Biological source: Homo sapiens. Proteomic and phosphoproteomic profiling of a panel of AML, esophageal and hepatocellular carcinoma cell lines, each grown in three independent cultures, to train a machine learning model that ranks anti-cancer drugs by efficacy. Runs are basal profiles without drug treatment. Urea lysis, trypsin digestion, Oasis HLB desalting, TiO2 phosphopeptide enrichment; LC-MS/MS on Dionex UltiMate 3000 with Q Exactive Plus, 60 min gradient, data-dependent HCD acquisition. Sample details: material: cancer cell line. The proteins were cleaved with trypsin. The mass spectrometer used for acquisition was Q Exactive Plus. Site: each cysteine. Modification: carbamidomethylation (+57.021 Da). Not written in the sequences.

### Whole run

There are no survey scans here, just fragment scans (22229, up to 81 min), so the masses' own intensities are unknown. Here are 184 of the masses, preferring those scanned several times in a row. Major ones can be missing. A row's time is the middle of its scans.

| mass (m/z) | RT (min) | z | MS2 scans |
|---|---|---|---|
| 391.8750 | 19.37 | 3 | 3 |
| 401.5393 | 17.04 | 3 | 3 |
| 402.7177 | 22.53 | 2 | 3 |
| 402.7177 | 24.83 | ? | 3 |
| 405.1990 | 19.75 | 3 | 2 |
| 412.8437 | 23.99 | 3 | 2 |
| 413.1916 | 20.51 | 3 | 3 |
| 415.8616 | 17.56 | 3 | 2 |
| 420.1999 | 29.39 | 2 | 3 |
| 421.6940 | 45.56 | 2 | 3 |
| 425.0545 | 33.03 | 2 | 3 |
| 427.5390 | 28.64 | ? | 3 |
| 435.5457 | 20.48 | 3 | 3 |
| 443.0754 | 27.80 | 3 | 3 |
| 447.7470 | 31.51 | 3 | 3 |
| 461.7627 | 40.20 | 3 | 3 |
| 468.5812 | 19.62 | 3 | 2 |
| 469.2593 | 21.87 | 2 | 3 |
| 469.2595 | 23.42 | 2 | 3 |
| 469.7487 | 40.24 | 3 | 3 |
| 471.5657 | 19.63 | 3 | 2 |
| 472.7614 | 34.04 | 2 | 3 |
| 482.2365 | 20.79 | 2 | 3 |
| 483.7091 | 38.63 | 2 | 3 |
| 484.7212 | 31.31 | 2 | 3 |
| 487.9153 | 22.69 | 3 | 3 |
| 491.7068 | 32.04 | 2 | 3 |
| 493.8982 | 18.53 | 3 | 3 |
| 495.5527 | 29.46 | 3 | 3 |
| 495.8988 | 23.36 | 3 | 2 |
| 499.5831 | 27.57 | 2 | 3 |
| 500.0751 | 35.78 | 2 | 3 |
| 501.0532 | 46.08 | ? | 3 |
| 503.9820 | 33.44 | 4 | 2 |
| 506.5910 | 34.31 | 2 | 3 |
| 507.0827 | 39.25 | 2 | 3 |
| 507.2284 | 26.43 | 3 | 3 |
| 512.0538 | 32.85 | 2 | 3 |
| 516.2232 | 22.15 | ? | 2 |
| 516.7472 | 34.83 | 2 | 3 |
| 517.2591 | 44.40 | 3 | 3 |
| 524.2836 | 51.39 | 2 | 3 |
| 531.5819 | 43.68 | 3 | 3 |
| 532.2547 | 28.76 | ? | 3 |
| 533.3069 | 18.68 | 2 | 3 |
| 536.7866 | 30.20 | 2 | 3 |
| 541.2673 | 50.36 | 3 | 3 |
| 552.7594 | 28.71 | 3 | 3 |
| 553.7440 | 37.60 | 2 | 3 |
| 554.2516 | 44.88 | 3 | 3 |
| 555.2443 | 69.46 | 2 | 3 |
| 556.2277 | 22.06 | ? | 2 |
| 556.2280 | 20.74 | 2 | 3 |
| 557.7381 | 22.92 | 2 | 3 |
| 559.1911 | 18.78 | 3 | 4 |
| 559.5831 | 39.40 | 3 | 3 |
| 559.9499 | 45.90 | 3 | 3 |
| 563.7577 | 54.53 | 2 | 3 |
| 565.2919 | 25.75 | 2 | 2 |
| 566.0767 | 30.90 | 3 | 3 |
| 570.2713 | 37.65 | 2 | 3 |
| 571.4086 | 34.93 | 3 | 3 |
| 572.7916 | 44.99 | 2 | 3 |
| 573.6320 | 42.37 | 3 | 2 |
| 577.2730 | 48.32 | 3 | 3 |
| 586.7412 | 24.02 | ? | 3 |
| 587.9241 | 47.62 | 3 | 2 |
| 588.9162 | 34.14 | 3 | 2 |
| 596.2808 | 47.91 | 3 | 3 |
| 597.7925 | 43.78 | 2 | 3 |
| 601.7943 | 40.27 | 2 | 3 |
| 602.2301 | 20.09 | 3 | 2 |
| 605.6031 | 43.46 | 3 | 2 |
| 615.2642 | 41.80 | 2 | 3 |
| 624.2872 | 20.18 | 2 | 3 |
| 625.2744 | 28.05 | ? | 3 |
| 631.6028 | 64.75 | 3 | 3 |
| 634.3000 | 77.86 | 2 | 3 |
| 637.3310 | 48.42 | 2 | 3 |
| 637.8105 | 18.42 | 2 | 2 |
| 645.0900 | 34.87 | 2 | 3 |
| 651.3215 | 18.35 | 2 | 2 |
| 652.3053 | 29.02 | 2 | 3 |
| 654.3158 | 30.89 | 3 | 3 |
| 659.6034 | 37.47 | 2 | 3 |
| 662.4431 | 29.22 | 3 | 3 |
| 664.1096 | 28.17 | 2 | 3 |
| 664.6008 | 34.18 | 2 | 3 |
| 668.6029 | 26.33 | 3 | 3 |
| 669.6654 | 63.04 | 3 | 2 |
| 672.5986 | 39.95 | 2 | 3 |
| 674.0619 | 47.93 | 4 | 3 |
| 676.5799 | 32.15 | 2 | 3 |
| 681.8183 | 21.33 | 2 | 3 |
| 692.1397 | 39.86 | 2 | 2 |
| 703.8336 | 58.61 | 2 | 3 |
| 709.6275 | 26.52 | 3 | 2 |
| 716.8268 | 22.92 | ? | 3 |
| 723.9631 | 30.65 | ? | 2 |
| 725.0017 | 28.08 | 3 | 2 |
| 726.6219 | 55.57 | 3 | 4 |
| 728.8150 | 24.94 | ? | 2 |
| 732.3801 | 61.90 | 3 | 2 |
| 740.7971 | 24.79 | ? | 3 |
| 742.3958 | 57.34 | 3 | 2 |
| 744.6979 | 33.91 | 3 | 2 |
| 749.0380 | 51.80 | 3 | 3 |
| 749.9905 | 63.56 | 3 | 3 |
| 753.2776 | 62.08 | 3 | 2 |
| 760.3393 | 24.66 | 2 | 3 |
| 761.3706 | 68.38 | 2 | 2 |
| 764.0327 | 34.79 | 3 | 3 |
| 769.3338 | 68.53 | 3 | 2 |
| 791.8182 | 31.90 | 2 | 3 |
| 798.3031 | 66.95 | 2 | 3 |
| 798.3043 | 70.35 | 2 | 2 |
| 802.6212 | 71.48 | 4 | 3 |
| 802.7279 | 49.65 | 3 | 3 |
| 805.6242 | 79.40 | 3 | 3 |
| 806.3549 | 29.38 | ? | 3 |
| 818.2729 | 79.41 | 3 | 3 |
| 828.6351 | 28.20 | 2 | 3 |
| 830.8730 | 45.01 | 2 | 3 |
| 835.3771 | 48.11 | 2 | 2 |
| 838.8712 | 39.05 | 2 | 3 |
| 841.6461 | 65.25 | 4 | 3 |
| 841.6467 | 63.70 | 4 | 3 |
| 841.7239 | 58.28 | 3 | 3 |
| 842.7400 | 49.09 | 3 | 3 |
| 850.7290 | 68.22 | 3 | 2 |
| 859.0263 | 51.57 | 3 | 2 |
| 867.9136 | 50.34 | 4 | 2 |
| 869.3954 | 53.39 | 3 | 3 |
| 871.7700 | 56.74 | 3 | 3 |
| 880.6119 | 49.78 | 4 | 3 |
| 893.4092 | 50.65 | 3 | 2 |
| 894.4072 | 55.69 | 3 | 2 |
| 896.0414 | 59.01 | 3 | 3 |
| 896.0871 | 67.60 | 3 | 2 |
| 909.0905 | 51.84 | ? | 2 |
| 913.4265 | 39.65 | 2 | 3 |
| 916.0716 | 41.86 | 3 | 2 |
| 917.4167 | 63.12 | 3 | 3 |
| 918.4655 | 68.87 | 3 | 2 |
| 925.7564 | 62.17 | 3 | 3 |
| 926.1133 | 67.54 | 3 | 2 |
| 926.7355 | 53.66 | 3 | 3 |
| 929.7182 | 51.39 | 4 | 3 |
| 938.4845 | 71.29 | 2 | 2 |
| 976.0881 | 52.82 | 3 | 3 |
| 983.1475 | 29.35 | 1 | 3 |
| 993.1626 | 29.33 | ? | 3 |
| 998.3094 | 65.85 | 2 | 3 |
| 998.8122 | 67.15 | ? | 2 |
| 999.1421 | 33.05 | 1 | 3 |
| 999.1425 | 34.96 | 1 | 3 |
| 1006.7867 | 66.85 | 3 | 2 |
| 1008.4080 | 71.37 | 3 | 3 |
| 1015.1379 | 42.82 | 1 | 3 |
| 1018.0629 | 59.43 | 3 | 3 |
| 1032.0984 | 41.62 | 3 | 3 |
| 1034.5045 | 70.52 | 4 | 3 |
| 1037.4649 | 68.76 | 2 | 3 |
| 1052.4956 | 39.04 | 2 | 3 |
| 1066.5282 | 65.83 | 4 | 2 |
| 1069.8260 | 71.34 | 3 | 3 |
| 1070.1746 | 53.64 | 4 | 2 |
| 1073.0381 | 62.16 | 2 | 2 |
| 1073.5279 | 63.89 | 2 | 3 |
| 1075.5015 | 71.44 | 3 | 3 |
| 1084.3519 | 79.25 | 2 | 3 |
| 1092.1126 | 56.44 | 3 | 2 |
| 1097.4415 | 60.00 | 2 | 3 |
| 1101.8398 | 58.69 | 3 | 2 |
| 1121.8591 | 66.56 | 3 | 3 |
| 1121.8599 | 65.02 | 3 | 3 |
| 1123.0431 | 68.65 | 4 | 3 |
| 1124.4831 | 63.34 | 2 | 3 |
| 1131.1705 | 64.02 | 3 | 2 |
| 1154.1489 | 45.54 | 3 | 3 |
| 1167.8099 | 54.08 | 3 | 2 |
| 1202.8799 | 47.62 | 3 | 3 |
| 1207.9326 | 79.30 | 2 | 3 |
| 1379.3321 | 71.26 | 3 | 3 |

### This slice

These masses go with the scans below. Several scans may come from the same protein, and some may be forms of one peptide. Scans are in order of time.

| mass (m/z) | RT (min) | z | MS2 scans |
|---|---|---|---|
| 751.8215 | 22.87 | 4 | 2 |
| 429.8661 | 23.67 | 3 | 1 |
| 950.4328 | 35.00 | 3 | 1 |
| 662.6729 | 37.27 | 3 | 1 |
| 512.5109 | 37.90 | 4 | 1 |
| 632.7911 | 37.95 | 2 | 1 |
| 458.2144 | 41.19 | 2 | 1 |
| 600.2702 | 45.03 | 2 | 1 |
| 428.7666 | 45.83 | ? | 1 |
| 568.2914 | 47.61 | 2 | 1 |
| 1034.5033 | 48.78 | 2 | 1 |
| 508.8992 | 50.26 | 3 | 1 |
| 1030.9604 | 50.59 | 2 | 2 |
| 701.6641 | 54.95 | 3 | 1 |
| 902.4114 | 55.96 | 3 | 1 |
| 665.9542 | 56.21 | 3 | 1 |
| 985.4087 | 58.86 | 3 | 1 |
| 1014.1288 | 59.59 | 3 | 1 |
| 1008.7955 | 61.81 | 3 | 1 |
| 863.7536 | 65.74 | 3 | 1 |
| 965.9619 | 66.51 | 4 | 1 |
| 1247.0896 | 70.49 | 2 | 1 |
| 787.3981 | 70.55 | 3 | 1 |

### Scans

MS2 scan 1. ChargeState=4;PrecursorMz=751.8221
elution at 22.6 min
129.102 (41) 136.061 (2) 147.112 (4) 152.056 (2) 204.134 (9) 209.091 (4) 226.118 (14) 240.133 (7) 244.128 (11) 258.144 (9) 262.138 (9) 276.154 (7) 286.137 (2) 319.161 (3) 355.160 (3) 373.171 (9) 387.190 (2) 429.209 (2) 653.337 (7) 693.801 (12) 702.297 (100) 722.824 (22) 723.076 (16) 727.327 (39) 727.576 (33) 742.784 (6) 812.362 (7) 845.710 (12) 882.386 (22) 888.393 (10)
First choice: unknown

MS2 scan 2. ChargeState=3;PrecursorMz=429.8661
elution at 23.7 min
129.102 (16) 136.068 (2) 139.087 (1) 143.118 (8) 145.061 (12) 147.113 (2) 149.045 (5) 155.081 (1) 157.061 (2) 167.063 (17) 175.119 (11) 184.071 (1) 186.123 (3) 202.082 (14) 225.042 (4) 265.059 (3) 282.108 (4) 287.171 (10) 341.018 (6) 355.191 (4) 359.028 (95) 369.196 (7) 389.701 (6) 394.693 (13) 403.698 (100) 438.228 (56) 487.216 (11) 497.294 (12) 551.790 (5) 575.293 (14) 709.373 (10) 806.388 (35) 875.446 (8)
First choice: SGGIPS[Phospho]PDKGHR [99%]
From: UV radiation resistance-associated gene protein (UVRAG, Q9P2Y5)
Fragment ions: 175.119 -> y1, 369.196 -> y3, 497.294 -> y4, 709.373 -> y6, 355.191 -> y6++, 487.216 -> y8++, 145.061 -> b2, 202.082 -> b3, 389.701 -> y7-H3PO4++, 875.446 -> y8-H3PO4, 438.228 -> y8-H3PO4++, 551.790 -> y11-H3PO4++, 184.071 -> b3-H2O

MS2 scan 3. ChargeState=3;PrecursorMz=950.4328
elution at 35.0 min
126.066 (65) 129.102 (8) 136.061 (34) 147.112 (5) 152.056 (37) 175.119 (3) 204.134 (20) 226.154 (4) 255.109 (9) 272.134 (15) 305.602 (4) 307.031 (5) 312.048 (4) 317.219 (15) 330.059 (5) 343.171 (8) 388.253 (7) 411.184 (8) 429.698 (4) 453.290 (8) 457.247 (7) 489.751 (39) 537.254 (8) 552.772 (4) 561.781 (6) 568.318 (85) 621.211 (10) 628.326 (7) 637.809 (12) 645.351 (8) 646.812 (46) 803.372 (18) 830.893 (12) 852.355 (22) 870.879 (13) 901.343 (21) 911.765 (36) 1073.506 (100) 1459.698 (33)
First choice: DRAPKPPTDGSTS[Phospho]PTSTPSEDQEALGK [70%]; DRAPKPPTDGS[Phospho]TSPTSTPSEDQEALGK [15%]
The fragments leave the site open.
From: Lysine-specific demethylase 2B (KDM2B, Q8NHM5)
Fragment ions, assuming the first: 147.112 -> y1, 204.134 -> y2, 317.219 -> y3, 388.253 -> y4, 645.351 -> y6, 1073.506 -> y10, 537.254 -> y10++, 1459.698 -> y14, 272.134 -> b2, 343.171 -> b3, 568.318 -> b5, 489.751 -> b9++, 561.781 -> b11++, 129.102 -> y1-H2O, 628.326 -> y6-NH3, 255.109 -> b2-NH3, 552.772 -> b11-H2O++, 646.812 -> b13-H3PO4++, 226.154 -> int(PK), 411.184 -> int(PPTD), 453.290 -> int(RAPK)

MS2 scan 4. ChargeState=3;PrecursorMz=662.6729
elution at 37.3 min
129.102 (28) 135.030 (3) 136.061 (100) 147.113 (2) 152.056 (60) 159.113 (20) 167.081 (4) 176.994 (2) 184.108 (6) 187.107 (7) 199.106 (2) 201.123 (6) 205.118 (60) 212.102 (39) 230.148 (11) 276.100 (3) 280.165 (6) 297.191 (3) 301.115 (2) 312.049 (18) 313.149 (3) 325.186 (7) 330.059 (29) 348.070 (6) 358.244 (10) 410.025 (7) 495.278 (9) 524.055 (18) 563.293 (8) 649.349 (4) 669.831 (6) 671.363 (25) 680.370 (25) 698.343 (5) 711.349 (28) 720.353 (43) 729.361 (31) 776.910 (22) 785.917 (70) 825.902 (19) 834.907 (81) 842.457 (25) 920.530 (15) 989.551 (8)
First choice: KTKPPRPDS[Phospho]PATTPNISV [85%]
From: ETS-related transcription factor Elf-1 (ELF1, P32519)
Fragment ions: 205.118 -> y2, 230.148 -> b2, 358.244 -> b3, 920.530 -> b8, 729.361 -> b13++, 834.907 -> b15++, 187.107 -> y2-H2O, 989.551 -> b9-H3PO4, 495.278 -> b9-H3PO4++, 669.831 -> b12-H2O++, 680.370 -> b13-H3PO4++, 720.353 -> b13-H2O++, 785.917 -> b15-H3PO4++, 825.902 -> b15-H2O++, 842.457 -> b16-H3PO4++, 184.108 -> int(PN-CO), 199.106 -> int(TP), 201.123 -> int(IS), 212.102 -> int(PN), 313.149 -> int(TPN), 325.186 -> int(PNI), 563.293 -> int(PPRPD)

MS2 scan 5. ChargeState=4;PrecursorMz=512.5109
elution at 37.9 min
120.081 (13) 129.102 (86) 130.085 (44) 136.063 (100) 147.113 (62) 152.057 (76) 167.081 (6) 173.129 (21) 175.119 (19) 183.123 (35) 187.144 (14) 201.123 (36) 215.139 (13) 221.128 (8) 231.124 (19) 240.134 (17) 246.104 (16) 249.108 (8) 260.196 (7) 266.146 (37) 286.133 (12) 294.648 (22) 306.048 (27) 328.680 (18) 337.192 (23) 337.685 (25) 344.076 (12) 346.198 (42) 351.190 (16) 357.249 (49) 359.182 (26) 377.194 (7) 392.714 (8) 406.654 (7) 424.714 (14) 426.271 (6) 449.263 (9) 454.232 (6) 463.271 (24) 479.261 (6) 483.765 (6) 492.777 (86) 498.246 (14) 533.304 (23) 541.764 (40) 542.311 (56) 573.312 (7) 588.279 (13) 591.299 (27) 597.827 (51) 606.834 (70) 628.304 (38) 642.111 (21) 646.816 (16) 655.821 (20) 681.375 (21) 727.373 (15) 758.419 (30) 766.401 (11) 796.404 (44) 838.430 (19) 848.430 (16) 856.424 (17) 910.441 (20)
First choice: EKHQTLEVSLSRDS[Phospho]PLK [85%]; EKHQTLEVSLS[Phospho]RDSPLK [15%]
The fragments leave the site open.
From: NFATC2-interacting protein (NFATC2IP, Q8NCF5)
Fragment ions, assuming the first: 147.113 -> y1, 260.196 -> y2, 357.249 -> y3, 498.246 -> y8++, 541.764 -> y9++, 591.299 -> y10++, 655.821 -> y11++, 129.102 -> y1-H2O, 130.085 -> y1-NH3, 426.271 -> y4-H3PO4, 392.714 -> y7-H3PO4++, 449.263 -> y8-H3PO4++, 492.777 -> y9-H3PO4++, 542.311 -> y10-H3PO4++, 606.834 -> y11-H3PO4++, 646.816 -> y11-H2O++, 240.134 -> b2-H2O, 377.194 -> b3-H2O, 848.430 -> b7-H2O, 424.714 -> b7-H2O++

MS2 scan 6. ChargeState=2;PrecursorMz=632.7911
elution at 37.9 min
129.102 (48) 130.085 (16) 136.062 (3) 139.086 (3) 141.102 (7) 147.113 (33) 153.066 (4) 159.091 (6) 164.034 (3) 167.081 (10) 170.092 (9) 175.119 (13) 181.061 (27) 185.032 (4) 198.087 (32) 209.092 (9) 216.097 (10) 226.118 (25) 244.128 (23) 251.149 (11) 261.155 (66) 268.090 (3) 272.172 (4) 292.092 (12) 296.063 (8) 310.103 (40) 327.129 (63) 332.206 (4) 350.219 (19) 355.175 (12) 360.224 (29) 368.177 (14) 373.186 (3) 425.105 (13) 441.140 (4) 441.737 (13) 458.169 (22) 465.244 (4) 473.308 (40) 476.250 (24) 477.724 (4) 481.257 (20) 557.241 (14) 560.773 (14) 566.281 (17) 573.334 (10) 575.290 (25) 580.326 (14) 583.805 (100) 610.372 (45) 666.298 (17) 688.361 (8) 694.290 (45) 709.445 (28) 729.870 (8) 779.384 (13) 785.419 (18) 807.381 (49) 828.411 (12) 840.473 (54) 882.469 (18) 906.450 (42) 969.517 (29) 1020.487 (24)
First choice: S[Phospho]QEMVHLVNK [99%]
From: CD44 antigen (CD44, P16070)
Fragment ions: 147.113 -> y1, 261.155 -> y2, 360.224 -> y3, 473.308 -> y4, 610.372 -> y5, 840.473 -> y7, 969.517 -> y8, 296.063 -> b2, 425.105 -> b3, 129.102 -> y1-H2O, 130.085 -> y1-NH3, 244.128 -> y2-NH3, 198.087 -> b2-H3PO4, 327.129 -> b3-H3PO4, 458.169 -> b4-H3PO4, 557.241 -> b5-H3PO4, 694.290 -> b6-H3PO4, 807.381 -> b7-H3PO4, 906.450 -> b8-H3PO4, 1020.487 -> b9-H3PO4, 583.805 -> prec-H3PO4++, 251.149 -> int(HL), 350.219 -> int(VHL), 368.177 -> int(MVH), 481.257 -> int(MVHL)

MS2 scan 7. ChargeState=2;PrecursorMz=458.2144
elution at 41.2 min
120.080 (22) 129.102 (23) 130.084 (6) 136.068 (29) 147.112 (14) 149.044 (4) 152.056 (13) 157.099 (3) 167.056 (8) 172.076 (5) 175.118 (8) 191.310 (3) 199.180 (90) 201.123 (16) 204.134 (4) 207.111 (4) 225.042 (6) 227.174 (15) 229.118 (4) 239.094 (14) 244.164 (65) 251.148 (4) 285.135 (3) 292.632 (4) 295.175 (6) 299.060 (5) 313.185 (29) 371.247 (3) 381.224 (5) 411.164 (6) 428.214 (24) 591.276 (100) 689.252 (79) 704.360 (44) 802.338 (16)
First choice: LLYDS[Phospho]PK [99%]
From: MAP kinase-activated protein kinase 3 (MAPKAPK3, Q16644)
Fragment ions: 147.112 -> y1, 244.164 -> y2, 411.164 -> y3, 689.252 -> y5, 802.338 -> y6, 227.174 -> b2, 129.102 -> y1-H2O, 130.084 -> y1-NH3, 313.185 -> y3-H3PO4, 428.214 -> y4-H3PO4, 591.276 -> y5-H3PO4, 704.360 -> y6-H3PO4, 199.180 -> a2

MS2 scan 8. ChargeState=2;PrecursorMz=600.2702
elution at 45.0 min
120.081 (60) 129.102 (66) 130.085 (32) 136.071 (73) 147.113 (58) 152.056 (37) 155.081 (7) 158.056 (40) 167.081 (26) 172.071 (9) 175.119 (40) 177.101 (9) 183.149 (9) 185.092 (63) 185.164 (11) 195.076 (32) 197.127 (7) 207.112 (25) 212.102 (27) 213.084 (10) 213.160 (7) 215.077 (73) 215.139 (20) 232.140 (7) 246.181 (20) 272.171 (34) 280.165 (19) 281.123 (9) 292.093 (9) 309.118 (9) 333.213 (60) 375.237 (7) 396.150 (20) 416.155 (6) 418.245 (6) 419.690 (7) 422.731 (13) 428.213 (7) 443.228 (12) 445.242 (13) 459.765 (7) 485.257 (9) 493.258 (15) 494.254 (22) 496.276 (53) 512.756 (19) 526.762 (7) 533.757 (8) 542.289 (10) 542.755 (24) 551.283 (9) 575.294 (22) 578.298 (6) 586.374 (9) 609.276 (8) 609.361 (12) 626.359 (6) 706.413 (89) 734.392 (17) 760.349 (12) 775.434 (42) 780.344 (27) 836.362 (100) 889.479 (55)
First choice: DPNS[Phospho]PLYSVK [99%]
From: ATP-dependent RNA helicase DDX19A (DDX19A, Q9NUU7) (or a close relative)
Fragment ions: 147.113 -> y1, 246.181 -> y2, 333.213 -> y3, 496.276 -> y4, 609.361 -> y5, 706.413 -> y6, 542.755 -> y9++, 213.084 -> b2, 129.102 -> y1-H2O, 130.085 -> y1-NH3, 775.434 -> y7-H3PO4, 889.479 -> y8-H3PO4, 445.242 -> y8-H3PO4++, 195.076 -> b2-H2O, 309.118 -> b3-H2O, 396.150 -> b4-H3PO4, 185.092 -> a2, 551.283 -> prec-H3PO4++

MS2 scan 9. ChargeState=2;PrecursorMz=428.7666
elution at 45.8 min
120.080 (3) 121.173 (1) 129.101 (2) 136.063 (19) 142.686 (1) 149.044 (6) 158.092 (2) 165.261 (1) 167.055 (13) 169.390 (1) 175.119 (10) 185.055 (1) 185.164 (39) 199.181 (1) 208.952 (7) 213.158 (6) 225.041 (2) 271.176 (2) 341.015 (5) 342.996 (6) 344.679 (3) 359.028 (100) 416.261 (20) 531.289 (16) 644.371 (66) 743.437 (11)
First choice: LVLDQLR [95%]
From: Myosin-9 (MYH9, P35579) (or a close relative)
Fragment ions: 175.119 -> y1, 416.261 -> y3, 531.289 -> y4, 644.371 -> y5, 743.437 -> y6, 213.158 -> b2, 158.092 -> y1-NH3, 271.176 -> y2-NH3, 185.164 -> a2

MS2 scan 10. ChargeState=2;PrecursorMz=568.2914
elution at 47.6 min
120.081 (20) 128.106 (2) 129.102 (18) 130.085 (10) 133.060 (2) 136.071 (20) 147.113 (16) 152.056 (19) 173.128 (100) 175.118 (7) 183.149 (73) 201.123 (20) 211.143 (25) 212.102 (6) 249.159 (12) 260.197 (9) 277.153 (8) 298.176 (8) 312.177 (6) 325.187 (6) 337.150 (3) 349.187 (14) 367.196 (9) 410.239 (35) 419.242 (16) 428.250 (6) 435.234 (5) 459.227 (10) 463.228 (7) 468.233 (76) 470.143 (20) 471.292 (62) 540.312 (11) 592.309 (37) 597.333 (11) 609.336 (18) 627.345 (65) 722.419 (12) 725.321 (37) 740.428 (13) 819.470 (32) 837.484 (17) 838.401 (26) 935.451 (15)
First choice: SLPLSS[Phospho]PNIK [95%]
From: Ankyrin repeat and KH domain-containing protein 1 (ANKHD1, Q8IWZ3)
Fragment ions: 147.113 -> y1, 260.197 -> y2, 471.292 -> y4, 725.321 -> y6, 838.401 -> y7, 935.451 -> y8, 468.233 -> y8++, 201.123 -> b2, 298.176 -> b3, 129.102 -> y1-H2O, 130.085 -> y1-NH3, 540.312 -> y5-H3PO4, 627.345 -> y6-H3PO4, 740.428 -> y7-H3PO4, 837.484 -> y8-H3PO4, 419.242 -> y8-H3PO4++, 459.227 -> y8-H2O++, 173.128 -> a2, 183.149 -> int(LP-CO), 211.143 -> int(LP), 212.102 -> int(PN), 325.187 -> int(PNI)

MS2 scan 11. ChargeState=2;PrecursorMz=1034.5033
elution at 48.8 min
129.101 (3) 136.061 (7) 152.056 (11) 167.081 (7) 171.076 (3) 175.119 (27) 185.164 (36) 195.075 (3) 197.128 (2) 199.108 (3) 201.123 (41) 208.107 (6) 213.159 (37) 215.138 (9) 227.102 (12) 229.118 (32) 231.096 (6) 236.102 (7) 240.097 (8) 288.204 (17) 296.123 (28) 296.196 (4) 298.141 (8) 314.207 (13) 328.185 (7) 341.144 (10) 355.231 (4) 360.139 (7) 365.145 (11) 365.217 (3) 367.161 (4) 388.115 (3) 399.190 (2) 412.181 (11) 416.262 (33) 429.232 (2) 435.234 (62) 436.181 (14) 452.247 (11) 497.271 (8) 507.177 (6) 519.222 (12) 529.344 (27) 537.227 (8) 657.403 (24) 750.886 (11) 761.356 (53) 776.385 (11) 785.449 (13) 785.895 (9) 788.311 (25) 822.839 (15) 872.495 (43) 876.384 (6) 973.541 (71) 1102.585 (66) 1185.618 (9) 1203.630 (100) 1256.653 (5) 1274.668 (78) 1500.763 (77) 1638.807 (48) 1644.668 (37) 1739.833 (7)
First choice: VLTSS[Phospho]PEATETSQQLQLR [55%]; VLTS[Phospho]SPEATETSQQLQLR [45%]
The fragments leave the site open.
From: NFATC2-interacting protein (NFATC2IP, Q8NCF5)
Fragment ions, assuming the first: 175.119 -> y1, 288.204 -> y2, 416.262 -> y3, 529.344 -> y4, 657.403 -> y5, 872.495 -> y7, 973.541 -> y8, 1102.585 -> y9, 1203.630 -> y10, 1274.668 -> y11, 1500.763 -> y13, 750.886 -> y13++, 213.159 -> b2, 314.207 -> b3, 1185.618 -> y10-H2O, 1256.653 -> y11-H2O, 296.196 -> b3-H2O, 185.164 -> a2, 197.128 -> int(LT-H2O), 199.108 -> int(PE-CO), 215.138 -> int(LT), 227.102 -> int(PE), 231.096 -> int(TE), 298.141 -> int(PEA), 355.231 -> int(LQL)

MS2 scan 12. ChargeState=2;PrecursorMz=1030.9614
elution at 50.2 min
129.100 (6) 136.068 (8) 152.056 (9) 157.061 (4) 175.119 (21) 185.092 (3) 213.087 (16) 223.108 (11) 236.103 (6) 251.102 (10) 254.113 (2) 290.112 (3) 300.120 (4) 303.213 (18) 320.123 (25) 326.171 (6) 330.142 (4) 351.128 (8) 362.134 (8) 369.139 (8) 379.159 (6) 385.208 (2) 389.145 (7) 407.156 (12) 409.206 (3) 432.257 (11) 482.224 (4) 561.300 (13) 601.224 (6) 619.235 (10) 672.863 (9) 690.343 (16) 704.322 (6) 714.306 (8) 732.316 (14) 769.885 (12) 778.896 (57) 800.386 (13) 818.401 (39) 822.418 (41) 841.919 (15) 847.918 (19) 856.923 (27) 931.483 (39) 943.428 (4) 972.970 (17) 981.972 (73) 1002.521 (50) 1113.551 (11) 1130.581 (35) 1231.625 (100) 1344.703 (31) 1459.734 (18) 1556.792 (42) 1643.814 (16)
First choice: SYS[Phospho]SPDITQAIQEEEKR [95%]
From: Ubiquitin carboxyl-terminal hydrolase 8 (USP8, P40818)
Fragment ions: 175.119 -> y1, 303.213 -> y2, 432.257 -> y3, 561.300 -> y4, 690.343 -> y5, 818.401 -> y6, 931.483 -> y7, 1002.521 -> y8, 1130.581 -> y9, 1231.625 -> y10, 1344.703 -> y11, 672.863 -> y11++, 1459.734 -> y12, 1556.792 -> y13, 778.896 -> y13++, 1643.814 -> y14, 822.418 -> y14++, 251.102 -> b2, 800.386 -> y6-H2O, 1113.551 -> y9-NH3, 769.885 -> y13-H2O++, 856.923 -> y15-H3PO4++, 320.123 -> b3-H3PO4, 407.156 -> b4-H3PO4, 619.235 -> b6-H3PO4, 732.316 -> b7-H3PO4, 223.108 -> a2, 981.972 -> prec-H3PO4++, 185.092 -> int(SP), 213.087 -> int(PD), 300.120 -> int(SPD), 326.171 -> int(PDI)

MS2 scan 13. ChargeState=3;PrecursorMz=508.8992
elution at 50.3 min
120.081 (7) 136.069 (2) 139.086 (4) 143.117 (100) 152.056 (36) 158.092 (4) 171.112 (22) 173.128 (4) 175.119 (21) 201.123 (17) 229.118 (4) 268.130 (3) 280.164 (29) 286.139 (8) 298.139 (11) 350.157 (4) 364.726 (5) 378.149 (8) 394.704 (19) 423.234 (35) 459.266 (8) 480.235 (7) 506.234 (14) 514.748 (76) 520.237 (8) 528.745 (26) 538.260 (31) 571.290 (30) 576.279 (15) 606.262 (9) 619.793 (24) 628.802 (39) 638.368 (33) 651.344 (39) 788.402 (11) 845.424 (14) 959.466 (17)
First choice: GLDLS[Phospho]NGHLDTFR [99%]
From: Zinc finger and BTB domain-containing protein 7B (ZBTB7B, O15156)
Fragment ions: 175.119 -> y1, 423.234 -> y3, 538.260 -> y4, 651.344 -> y5, 788.402 -> y6, 394.704 -> y6++, 845.424 -> y7, 959.466 -> y8, 480.235 -> y8++, 171.112 -> b2, 286.139 -> b3, 158.092 -> y1-NH3, 514.748 -> y9-H3PO4++, 571.290 -> y10-H3PO4++, 628.802 -> y11-H3PO4++, 268.130 -> b3-H2O, 143.117 -> a2, 201.123 -> int(LD-CO), 229.118 -> int(LD), 120.081 -> imm F

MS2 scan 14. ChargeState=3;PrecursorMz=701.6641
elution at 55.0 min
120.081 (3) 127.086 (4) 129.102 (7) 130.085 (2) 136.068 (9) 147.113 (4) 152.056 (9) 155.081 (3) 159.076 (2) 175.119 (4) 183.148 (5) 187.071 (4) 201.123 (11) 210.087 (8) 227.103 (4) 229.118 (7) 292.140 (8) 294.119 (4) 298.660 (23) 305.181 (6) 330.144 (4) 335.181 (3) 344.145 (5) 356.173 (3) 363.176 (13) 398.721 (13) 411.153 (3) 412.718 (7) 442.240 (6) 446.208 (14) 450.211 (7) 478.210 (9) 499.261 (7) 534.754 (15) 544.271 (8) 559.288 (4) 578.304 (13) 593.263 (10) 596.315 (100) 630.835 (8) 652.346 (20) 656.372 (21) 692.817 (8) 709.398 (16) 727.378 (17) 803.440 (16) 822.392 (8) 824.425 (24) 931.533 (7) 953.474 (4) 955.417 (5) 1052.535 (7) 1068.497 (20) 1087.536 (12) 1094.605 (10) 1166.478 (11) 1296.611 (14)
First choice: IPSNFVS[Phospho]PEDLDIPGHASK [98%]
From: Tyrosine-protein phosphatase non-receptor type 7 (PTPN7, P35236)
Fragment ions: 147.113 -> y1, 305.181 -> y3, 442.240 -> y4, 499.261 -> y5, 596.315 -> y6, 298.660 -> y6++, 709.398 -> y7, 824.425 -> y8, 412.718 -> y8++, 1052.535 -> y10, 559.288 -> b5, 1166.478 -> b10, 129.102 -> y1-H2O, 130.085 -> y1-NH3, 578.304 -> y6-H2O, 727.378 -> b7-H3PO4, 953.474 -> b9-H3PO4, 1068.497 -> b10-H3PO4, 1296.611 -> b12-H3PO4, 183.148 -> a2, 127.086 -> int(PG-CO), 155.081 -> int(PG), 159.076 -> int(AS), 201.123 -> int(DL-CO), 227.103 -> int(PE), 229.118 -> int(DL), 292.140 -> int(PGH), 344.145 -> int(DLD), 363.176 -> int(PGHA), 450.211 -> int(PGHAS), 120.081 -> imm F

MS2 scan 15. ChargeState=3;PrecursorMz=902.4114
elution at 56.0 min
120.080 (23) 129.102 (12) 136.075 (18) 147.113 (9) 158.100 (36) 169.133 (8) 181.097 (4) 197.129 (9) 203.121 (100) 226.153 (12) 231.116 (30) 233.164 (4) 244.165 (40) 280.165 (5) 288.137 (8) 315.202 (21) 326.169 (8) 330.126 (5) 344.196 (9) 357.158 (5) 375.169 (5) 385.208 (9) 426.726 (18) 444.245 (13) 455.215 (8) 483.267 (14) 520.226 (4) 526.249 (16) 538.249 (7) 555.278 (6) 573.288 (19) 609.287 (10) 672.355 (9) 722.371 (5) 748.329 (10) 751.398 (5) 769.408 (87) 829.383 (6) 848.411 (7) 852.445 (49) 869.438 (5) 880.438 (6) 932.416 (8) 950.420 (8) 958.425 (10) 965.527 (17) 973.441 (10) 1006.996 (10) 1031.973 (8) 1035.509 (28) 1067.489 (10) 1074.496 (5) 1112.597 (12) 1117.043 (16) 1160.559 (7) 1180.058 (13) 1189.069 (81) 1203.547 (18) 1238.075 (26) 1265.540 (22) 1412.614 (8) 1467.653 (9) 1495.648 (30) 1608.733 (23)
First choice: MVGSYGPRPEEYEFLT[Phospho]PVEEAPK [99%]
From: Rho GDP-dissociation inhibitor 2 (ARHGDIB, P52566)
Fragment ions: 147.113 -> y1, 244.165 -> y2, 315.202 -> y3, 444.245 -> y4, 573.288 -> y5, 672.355 -> y6, 769.408 -> y7, 385.208 -> y7++, 950.420 -> y8, 231.116 -> b2, 288.137 -> b3, 375.169 -> b4, 848.411 -> b8, 1074.496 -> b10, 1203.547 -> b11, 1495.648 -> b13, 748.329 -> b13++, 129.102 -> y1-H2O, 226.153 -> y2-H2O, 555.278 -> y5-H2O, 751.398 -> y7-H2O, 852.445 -> y8-H3PO4, 932.416 -> y8-H2O, 426.726 -> y8-H3PO4++, 965.527 -> y9-H3PO4, 483.267 -> y9-H3PO4++, 1112.597 -> y10-H3PO4, 1006.996 -> y17-H3PO4++, 1035.509 -> y18-H3PO4++, 1117.043 -> y19-H3PO4++, 1160.559 -> y20-H3PO4++, 1189.069 -> y21-H3PO4++, 357.158 -> b4-H2O, 520.226 -> b5-H2O, 203.121 -> a2, 1467.653 -> a13, 169.133 -> int(PV-CO), 197.129 -> int(PV), 326.169 -> int(PVE), 330.126 -> int(EEA), 455.215 -> int(PVEE), 526.249 -> int(PVEEA), 120.080 -> imm F, 136.075 -> imm Y

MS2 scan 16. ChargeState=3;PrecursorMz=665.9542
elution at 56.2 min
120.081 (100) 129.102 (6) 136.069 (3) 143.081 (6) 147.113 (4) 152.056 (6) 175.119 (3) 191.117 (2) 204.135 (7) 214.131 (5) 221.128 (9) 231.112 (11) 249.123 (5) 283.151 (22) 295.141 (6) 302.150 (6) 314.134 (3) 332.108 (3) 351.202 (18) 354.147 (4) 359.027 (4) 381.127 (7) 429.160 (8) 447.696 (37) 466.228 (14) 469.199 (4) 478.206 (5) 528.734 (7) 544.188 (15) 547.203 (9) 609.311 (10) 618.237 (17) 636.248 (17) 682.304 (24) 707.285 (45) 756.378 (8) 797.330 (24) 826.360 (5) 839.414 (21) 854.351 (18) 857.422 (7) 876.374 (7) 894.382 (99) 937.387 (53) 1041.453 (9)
First choice: RGS[Phospho]PSAAFTFPDTDDFGK [99%]
From: Tetratricopeptide repeat protein 7A (TTC7A, Q9ULT0)
Fragment ions: 147.113 -> y1, 204.135 -> y2, 351.202 -> y3, 466.228 -> y4, 682.304 -> y6, 797.330 -> y7, 894.382 -> y8, 447.696 -> y8++, 1041.453 -> y9, 214.131 -> b2, 381.127 -> b3, 636.248 -> b6, 707.285 -> b7, 354.147 -> b7++, 854.351 -> b8, 478.206 -> b9++, 129.102 -> y1-H2O, 876.374 -> y8-H2O, 283.151 -> b3-H3PO4, 547.203 -> b5-H2O, 618.237 -> b6-H2O, 609.311 -> b7-H3PO4, 756.378 -> b8-H3PO4, 857.422 -> b9-H3PO4, 937.387 -> b9-H2O, 469.199 -> b9-H2O++, 826.360 -> a8, 143.081 -> int(AA), 221.128 -> int(FT-CO), 231.112 -> int(FT-H2O), 249.123 -> int(FT), 314.134 -> int(PDT), 332.108 -> int(DTD), 429.160 -> int(PDTD), 544.188 -> int(PDTDD), 120.081 -> imm F

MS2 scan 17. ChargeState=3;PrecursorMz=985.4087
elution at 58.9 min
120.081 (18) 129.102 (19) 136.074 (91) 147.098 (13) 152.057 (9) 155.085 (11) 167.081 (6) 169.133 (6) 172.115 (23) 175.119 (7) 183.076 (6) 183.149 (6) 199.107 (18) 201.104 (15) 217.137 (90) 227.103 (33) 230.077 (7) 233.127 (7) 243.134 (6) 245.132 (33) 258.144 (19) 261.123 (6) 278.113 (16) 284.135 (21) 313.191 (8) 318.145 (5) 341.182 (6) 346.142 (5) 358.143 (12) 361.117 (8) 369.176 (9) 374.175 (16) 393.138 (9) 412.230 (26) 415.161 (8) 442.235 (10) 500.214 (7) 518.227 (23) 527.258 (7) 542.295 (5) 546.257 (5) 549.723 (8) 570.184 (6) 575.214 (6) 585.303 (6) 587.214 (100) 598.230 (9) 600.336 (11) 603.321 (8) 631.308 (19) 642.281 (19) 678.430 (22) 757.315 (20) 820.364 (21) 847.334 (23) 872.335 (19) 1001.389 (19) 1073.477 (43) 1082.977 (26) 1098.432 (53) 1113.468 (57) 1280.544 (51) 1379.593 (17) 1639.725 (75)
First choice: MLESGLPEMNDPYVLS[Phospho]PEDDDDHQK [99%]
From: Zinc finger protein 384 (ZNF384, Q8TF68)
Fragment ions: 412.230 -> y3, 527.258 -> y4, 642.281 -> y5, 757.315 -> y6, 872.335 -> y7, 1001.389 -> y8, 1098.432 -> y9, 549.723 -> y9++, 245.132 -> b2, 374.175 -> b3, 518.227 -> b5, 631.308 -> b6, 129.102 -> y1-H2O, 258.144 -> y2-NH3, 1280.544 -> y11-H3PO4, 1379.593 -> y12-H3PO4, 1639.725 -> y14-H3PO4, 820.364 -> y14-H3PO4++, 1113.468 -> y19-H3PO4++, 500.214 -> b5-H2O, 217.137 -> a2, 603.321 -> a6, 199.107 -> int(PE-CO), 227.103 -> int(PE), 230.077 -> int(ND), 233.127 -> int(PY-CO), 243.134 -> int(LE), 261.123 -> int(PY), 358.143 -> int(PEM), 361.117 -> int(MND), 587.214 -> int(PEMND), 136.074 -> imm Y

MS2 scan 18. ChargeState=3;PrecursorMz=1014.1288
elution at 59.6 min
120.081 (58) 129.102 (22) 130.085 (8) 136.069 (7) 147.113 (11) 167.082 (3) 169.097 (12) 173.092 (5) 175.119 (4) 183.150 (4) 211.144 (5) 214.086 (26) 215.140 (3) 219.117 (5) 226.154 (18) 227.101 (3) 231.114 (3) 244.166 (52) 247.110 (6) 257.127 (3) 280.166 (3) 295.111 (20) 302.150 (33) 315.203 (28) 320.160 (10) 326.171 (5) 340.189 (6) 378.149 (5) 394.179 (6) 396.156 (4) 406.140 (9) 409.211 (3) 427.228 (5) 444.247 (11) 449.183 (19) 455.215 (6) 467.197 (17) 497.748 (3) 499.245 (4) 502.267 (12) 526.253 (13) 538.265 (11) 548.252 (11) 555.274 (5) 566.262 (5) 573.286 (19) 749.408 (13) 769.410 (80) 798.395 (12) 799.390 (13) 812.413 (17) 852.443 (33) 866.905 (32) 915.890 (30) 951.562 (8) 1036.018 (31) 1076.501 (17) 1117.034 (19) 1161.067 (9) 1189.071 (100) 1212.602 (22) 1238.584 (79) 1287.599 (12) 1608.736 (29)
Against scan 15, the neutral mass is about 335.15 Da heavier. The peaks in common include that scan's y1, y2, y3, y4, y5 and y7. Moved by the same mass: that scan's b2 to 566.262 (b5 here).
First choice: ATFM[Oxidation]VGSYGPRPEEYEFLT[Phospho]PVEEAPK [99%]
From: Rho GDP-dissociation inhibitor 2 (ARHGDIB, P52566)
Fragment ions: 147.113 -> y1, 244.166 -> y2, 315.203 -> y3, 444.247 -> y4, 573.286 -> y5, 769.410 -> y7, 1287.599 -> y22++, 173.092 -> b2, 320.160 -> b3, 467.197 -> b4, 566.262 -> b5, 129.102 -> y1-H2O, 130.085 -> y1-NH3, 226.154 -> y2-H2O, 555.274 -> y5-H2O, 852.443 -> y8-H3PO4, 1189.071 -> y21-H3PO4++, 302.150 -> b3-H2O, 449.183 -> b4-H2O, 502.267 -> b5-CH4SO, 548.252 -> b5-H2O, 169.097 -> int(AP), 219.117 -> int(M[Oxidation]V-CO), 227.101 -> int(PE), 247.110 -> int(M[Oxidation]V), 295.111 -> int(FM[Oxidation]), 326.171 -> int(PVE), 394.179 -> int(FM[Oxidation]V), 455.215 -> int(PVEE), 526.253 -> int(PVEEA), 120.081 -> imm F

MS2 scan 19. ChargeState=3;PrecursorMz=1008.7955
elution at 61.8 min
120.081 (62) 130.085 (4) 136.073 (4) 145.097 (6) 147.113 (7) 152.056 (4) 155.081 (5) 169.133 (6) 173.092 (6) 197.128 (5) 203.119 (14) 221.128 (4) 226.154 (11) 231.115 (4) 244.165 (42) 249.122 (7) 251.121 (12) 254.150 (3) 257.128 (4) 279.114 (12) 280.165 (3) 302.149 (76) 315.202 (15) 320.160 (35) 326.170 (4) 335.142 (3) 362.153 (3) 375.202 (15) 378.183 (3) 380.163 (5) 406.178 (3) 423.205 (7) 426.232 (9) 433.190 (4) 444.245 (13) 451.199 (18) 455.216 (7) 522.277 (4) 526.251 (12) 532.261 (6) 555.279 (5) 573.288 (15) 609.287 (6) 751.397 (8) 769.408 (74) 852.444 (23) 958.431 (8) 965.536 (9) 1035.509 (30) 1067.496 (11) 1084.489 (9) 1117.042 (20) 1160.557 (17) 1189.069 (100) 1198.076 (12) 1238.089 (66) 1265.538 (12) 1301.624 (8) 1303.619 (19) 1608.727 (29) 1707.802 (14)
Compared with scan 18, this peptide measures about 16.00 Da lighter. Shared peaks include that scan's b2, b3, y1, y2, y3, y4, y5 and y7. Moved by the same mass: that scan's b4 to 451.199.
First choice: ATFMVGSYGPRPEEYEFLT[Phospho]PVEEAPK [99%]
From: Rho GDP-dissociation inhibitor 2 (ARHGDIB, P52566)
Fragment ions: 147.113 -> y1, 244.165 -> y2, 315.202 -> y3, 444.245 -> y4, 573.288 -> y5, 769.408 -> y7, 532.261 -> y9++, 173.092 -> b2, 320.160 -> b3, 451.199 -> b4, 130.085 -> y1-NH3, 226.154 -> y2-H2O, 426.232 -> y4-H2O, 555.279 -> y5-H2O, 751.397 -> y7-H2O, 852.444 -> y8-H3PO4, 965.536 -> y9-H3PO4, 1035.509 -> y18-H3PO4++, 1117.042 -> y19-H3PO4++, 1160.557 -> y20-H3PO4++, 1189.069 -> y21-H3PO4++, 155.081 -> b2-H2O, 302.149 -> b3-H2O, 433.190 -> b4-H2O, 145.097 -> a2, 423.205 -> a4, 169.133 -> int(PV-CO), 197.128 -> int(PV), 221.128 -> int(TF-CO), 231.115 -> int(MV), 249.122 -> int(TF), 251.121 -> int(FM-CO), 279.114 -> int(FM), 326.170 -> int(PVE), 362.153 -> int(TFM-H2O), 378.183 -> int(FMV), 380.163 -> int(TFM), 455.216 -> int(PVEE), 526.251 -> int(PVEEA), 120.081 -> imm F

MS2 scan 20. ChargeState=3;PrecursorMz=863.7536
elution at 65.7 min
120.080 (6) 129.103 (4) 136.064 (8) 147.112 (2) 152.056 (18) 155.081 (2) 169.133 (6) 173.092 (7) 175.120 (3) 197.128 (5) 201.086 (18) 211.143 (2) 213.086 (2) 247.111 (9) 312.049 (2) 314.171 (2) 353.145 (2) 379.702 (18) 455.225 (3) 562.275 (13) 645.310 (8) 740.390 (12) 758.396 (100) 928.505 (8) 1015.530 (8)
First choice: AELPPPYTAIAS[Phospho]PDASGIPVINCR [75%]; AELPPPY[Phospho]TAIASPDASGIPVINCR [10%]; AELPPPYT[Phospho]AIASPDASGIPVINCR [5%]
The fragments leave the site open.
From: Type 2 phosphatidylinositol 4,5-bisphosphate 4-phosphatase (PIP4P2, Q8N4L2)
Fragment ions, assuming the first: 175.120 -> y1, 562.275 -> y4, 758.396 -> y6, 379.702 -> y6++, 928.505 -> y8, 1015.530 -> y9, 201.086 -> b2, 314.171 -> b3, 173.092 -> a2, 169.133 -> int(PV-CO), 197.128 -> int(PV), 211.143 -> int(LP), 213.086 -> int(PD), 455.225 -> int(PPPY)

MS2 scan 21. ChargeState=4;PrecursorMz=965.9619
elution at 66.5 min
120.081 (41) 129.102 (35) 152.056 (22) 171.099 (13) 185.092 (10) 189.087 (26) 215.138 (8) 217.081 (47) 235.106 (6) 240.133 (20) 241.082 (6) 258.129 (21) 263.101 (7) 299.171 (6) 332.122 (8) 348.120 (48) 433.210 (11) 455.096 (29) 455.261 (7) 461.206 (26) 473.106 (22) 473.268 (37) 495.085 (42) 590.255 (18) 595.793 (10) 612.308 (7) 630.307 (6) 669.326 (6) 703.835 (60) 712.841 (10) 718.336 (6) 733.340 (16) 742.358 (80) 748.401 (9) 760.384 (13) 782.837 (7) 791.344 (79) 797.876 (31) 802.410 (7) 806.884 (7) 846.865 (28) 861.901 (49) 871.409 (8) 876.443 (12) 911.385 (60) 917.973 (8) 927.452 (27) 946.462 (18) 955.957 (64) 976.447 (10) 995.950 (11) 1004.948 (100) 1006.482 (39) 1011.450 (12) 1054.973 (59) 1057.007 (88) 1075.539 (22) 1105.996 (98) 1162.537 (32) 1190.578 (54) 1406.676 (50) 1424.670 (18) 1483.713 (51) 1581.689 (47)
First choice: SEMIEKPLFDFSLITTGIQEPQTDETRNS[Phospho]PTQK [80%]; SEMIEKPLFDFSLITTGIQEPQTDET[Phospho]RNSPTQK [10%]; SEMIEKPLFDFSLITTGIQEPQT[Phospho]DETRNSPTQK [5%]
The fragments leave the site open.
From: Zinc finger protein 106 (ZNF106, Q9H2Y7)
Fragment ions, assuming the first: 473.268 -> y4, 1011.450 -> y8, 1581.689 -> y13, 791.344 -> y13++, 976.447 -> y16++, 1004.948 -> y17++, 1105.996 -> y19++, 1162.537 -> y20++, 217.081 -> b2, 348.120 -> b3, 461.206 -> b4, 590.255 -> b5, 718.336 -> b6, 1075.539 -> b9, 1190.578 -> b10, 595.793 -> b10++, 669.326 -> b11++, 1424.670 -> b12, 712.841 -> b12++, 876.443 -> b15++, 129.102 -> y1-H2O, 455.261 -> y4-H2O, 1483.713 -> y13-H3PO4, 742.358 -> y13-H3PO4++, 782.837 -> y13-NH3++, 806.884 -> y14-H3PO4++, 846.865 -> y14-H2O++, 911.385 -> y15-NH3++, 927.452 -> y16-H3PO4++, 955.957 -> y17-H3PO4++, 995.950 -> y17-H2O++, 1006.482 -> y18-H3PO4++, 1057.007 -> y19-H3PO4++, 1406.676 -> b12-H2O, 703.835 -> b12-H2O++, 760.384 -> b13-H2O++, 917.973 -> b16-H2O++, 946.462 -> b17-H2O++, 189.087 -> a2, 433.210 -> a4, 215.138 -> int(IT), 235.106 -> int(FS), 263.101 -> int(FD), 299.171 -> int(GIQ), 120.081 -> imm F

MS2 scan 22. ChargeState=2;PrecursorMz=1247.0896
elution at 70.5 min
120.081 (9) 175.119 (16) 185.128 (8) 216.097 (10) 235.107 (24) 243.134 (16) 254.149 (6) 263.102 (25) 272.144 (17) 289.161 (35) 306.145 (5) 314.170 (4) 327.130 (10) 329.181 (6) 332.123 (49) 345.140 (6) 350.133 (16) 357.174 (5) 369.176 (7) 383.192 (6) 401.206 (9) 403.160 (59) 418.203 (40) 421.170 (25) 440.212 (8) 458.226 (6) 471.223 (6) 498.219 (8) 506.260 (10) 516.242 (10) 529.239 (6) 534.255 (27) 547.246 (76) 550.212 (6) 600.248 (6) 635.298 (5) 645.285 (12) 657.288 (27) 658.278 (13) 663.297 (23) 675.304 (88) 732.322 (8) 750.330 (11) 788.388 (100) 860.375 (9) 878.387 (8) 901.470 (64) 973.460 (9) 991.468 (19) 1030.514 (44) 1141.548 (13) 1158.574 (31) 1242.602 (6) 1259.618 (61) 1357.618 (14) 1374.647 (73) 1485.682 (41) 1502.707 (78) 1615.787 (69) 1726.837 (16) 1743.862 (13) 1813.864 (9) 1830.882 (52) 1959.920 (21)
First choice: DFSALESQLQDTQELLQEENR [99%]
From: Myosin-9 (MYH9, P35579)
Fragment ions: 175.119 -> y1, 289.161 -> y2, 418.203 -> y3, 547.246 -> y4, 675.304 -> y5, 788.388 -> y6, 901.470 -> y7, 1030.514 -> y8, 1158.574 -> y9, 1259.618 -> y10, 1374.647 -> y11, 1502.707 -> y12, 1615.787 -> y13, 1743.862 -> y14, 1830.882 -> y15, 1959.920 -> y16, 263.102 -> b2, 350.133 -> b3, 421.170 -> b4, 534.255 -> b5, 663.297 -> b6, 750.330 -> b7, 878.387 -> b8, 991.468 -> b9, 529.239 -> y4-H2O, 657.288 -> y5-H2O, 658.278 -> y5-NH3, 1141.548 -> y9-NH3, 1242.602 -> y10-NH3, 1357.618 -> y11-NH3, 1485.682 -> y12-NH3, 1813.864 -> y15-NH3, 332.123 -> b3-H2O, 403.160 -> b4-H2O, 516.242 -> b5-H2O, 645.285 -> b6-H2O, 732.322 -> b7-H2O, 860.375 -> b8-H2O, 973.460 -> b9-H2O, 235.107 -> a2, 506.260 -> a5, 635.298 -> a6, 185.128 -> int(AL), 216.097 -> int(SQ), 243.134 -> int(LE), 306.145 -> int(FSA), 314.170 -> int(ALE), 327.130 -> int(ESQ-H2O), 329.181 -> int(SQL), 345.140 -> int(ESQ), 357.174 -> int(LQD), 458.226 -> int(LESQ), 120.081 -> imm F

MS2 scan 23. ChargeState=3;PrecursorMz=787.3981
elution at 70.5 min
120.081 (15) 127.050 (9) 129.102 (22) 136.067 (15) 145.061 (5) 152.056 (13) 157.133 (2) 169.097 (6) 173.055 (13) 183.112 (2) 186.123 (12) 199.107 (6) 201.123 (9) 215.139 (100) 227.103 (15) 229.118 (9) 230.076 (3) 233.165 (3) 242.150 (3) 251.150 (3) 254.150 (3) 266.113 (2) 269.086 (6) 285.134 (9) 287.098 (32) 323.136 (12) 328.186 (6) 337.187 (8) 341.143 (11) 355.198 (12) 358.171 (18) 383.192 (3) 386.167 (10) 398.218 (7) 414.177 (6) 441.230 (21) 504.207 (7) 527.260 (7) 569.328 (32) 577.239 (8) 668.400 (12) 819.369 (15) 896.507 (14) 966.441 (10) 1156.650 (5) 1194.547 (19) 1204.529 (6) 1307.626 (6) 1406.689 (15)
First choice: GDNVYEFHLEFLDLVKPEPV [90%]
From: Very-long-chain (3R)-3-hydroxyacyl-CoA dehydratase 3 (HACD3, Q9P035)
Fragment ions: 215.139 -> y2, 441.230 -> y4, 569.328 -> y5, 668.400 -> y6, 896.507 -> y8, 1156.650 -> y10, 173.055 -> b2, 287.098 -> b3, 386.167 -> b4, 1204.529 -> b10, 269.086 -> b3-H2O, 145.061 -> a2, 358.171 -> a4, 199.107 -> int(PE-CO), 201.123 -> int(LD-CO), 227.103 -> int(PE), 229.118 -> int(LD), 230.076 -> int(DN), 251.150 -> int(HL), 285.134 -> int(FH), 328.186 -> int(DLV), 337.187 -> int(KPE-H2O), 355.198 -> int(KPE), 398.218 -> int(FHL), 414.177 -> int(EFH), 527.260 -> int(EFHL), 577.239 -> int(YEFH), 120.081 -> imm F

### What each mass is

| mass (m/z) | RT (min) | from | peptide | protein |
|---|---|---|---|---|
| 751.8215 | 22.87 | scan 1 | unlabelled | - |
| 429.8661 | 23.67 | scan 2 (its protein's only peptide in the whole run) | SGGIPS[Phospho]PDKGHR | UVRAG (rests on one peptide) |
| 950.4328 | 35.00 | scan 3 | DRAPKPPTDGSTS[Phospho]PTSTPSEDQEALGK (site uncertain) | KDM2B |
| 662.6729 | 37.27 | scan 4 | KTKPPRPDS[Phospho]PATTPNISV | ELF1 |
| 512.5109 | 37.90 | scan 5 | EKHQTLEVSLSRDS[Phospho]PLK (site uncertain) | NFATC2IP |
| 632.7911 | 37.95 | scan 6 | S[Phospho]QEMVHLVNK | CD44 |
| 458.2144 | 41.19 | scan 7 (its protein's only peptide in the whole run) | LLYDS[Phospho]PK | MAPKAPK3 (rests on one peptide) |
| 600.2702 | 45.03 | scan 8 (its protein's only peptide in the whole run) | DPNS[Phospho]PLYSVK | DDX19A (or a close relative) (rests on one peptide) |
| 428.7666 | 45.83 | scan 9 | LVLDQLR | MYH9 (or a close relative) |
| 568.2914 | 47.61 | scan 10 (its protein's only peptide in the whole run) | SLPLSS[Phospho]PNIK | ANKHD1 (rests on one peptide) |
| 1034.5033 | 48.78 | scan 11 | VLTSS[Phospho]PEATETSQQLQLR (site uncertain) | NFATC2IP |
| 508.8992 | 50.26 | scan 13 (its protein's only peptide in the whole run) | GLDLS[Phospho]NGHLDTFR | ZBTB7B (rests on one peptide) |
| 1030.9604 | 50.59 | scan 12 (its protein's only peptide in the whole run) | SYS[Phospho]SPDITQAIQEEEKR | USP8 (rests on one peptide) |
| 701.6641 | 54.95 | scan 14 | IPSNFVS[Phospho]PEDLDIPGHASK | PTPN7 |
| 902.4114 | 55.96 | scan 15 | MVGSYGPRPEEYEFLT[Phospho]PVEEAPK | ARHGDIB |
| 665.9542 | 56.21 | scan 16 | RGS[Phospho]PSAAFTFPDTDDFGK | TTC7A |
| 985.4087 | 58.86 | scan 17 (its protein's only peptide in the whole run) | MLESGLPEMNDPYVLS[Phospho]PEDDDDHQK | ZNF384 (rests on one peptide) |
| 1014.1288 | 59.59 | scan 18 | ATFM[Oxidation]VGSYGPRPEEYEFLT[Phospho]PVEEAPK | ARHGDIB |
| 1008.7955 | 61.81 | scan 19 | ATFMVGSYGPRPEEYEFLT[Phospho]PVEEAPK | ARHGDIB |
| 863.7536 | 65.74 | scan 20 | AELPPPYTAIAS[Phospho]PDASGIPVINCR (site uncertain) | PIP4P2 |
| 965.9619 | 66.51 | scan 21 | SEMIEKPLFDFSLITTGIQEPQTDETRNS[Phospho]PTQK (site uncertain) | ZNF106 |
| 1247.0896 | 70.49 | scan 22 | DFSALESQLQDTQELLQEENR | MYH9 |
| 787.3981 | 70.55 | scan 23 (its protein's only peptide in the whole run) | GDNVYEFHLEFLDLVKPEPV | HACD3 (rests on one peptide) |

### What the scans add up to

- Scans 5 and 11: 2 peptides of NFATC2-interacting protein (NFATC2IP, Q8NCF5). These scans cover residues 334-351 and 356-372 of its 419 residues.
- Scans 9 and 22: 2 peptides of Myosin-9 (MYH9, P35579). These scans cover residues 687-693 and 1302-1322 of its 1960 residues. 1 of the peptides could also come from a close relative.
- Scans 15, 18 and 19: 2 peptides of Rho GDP-dissociation inhibitor 2 (ARHGDIB, P52566). These scans cover residues 139-164 of its 201 residues.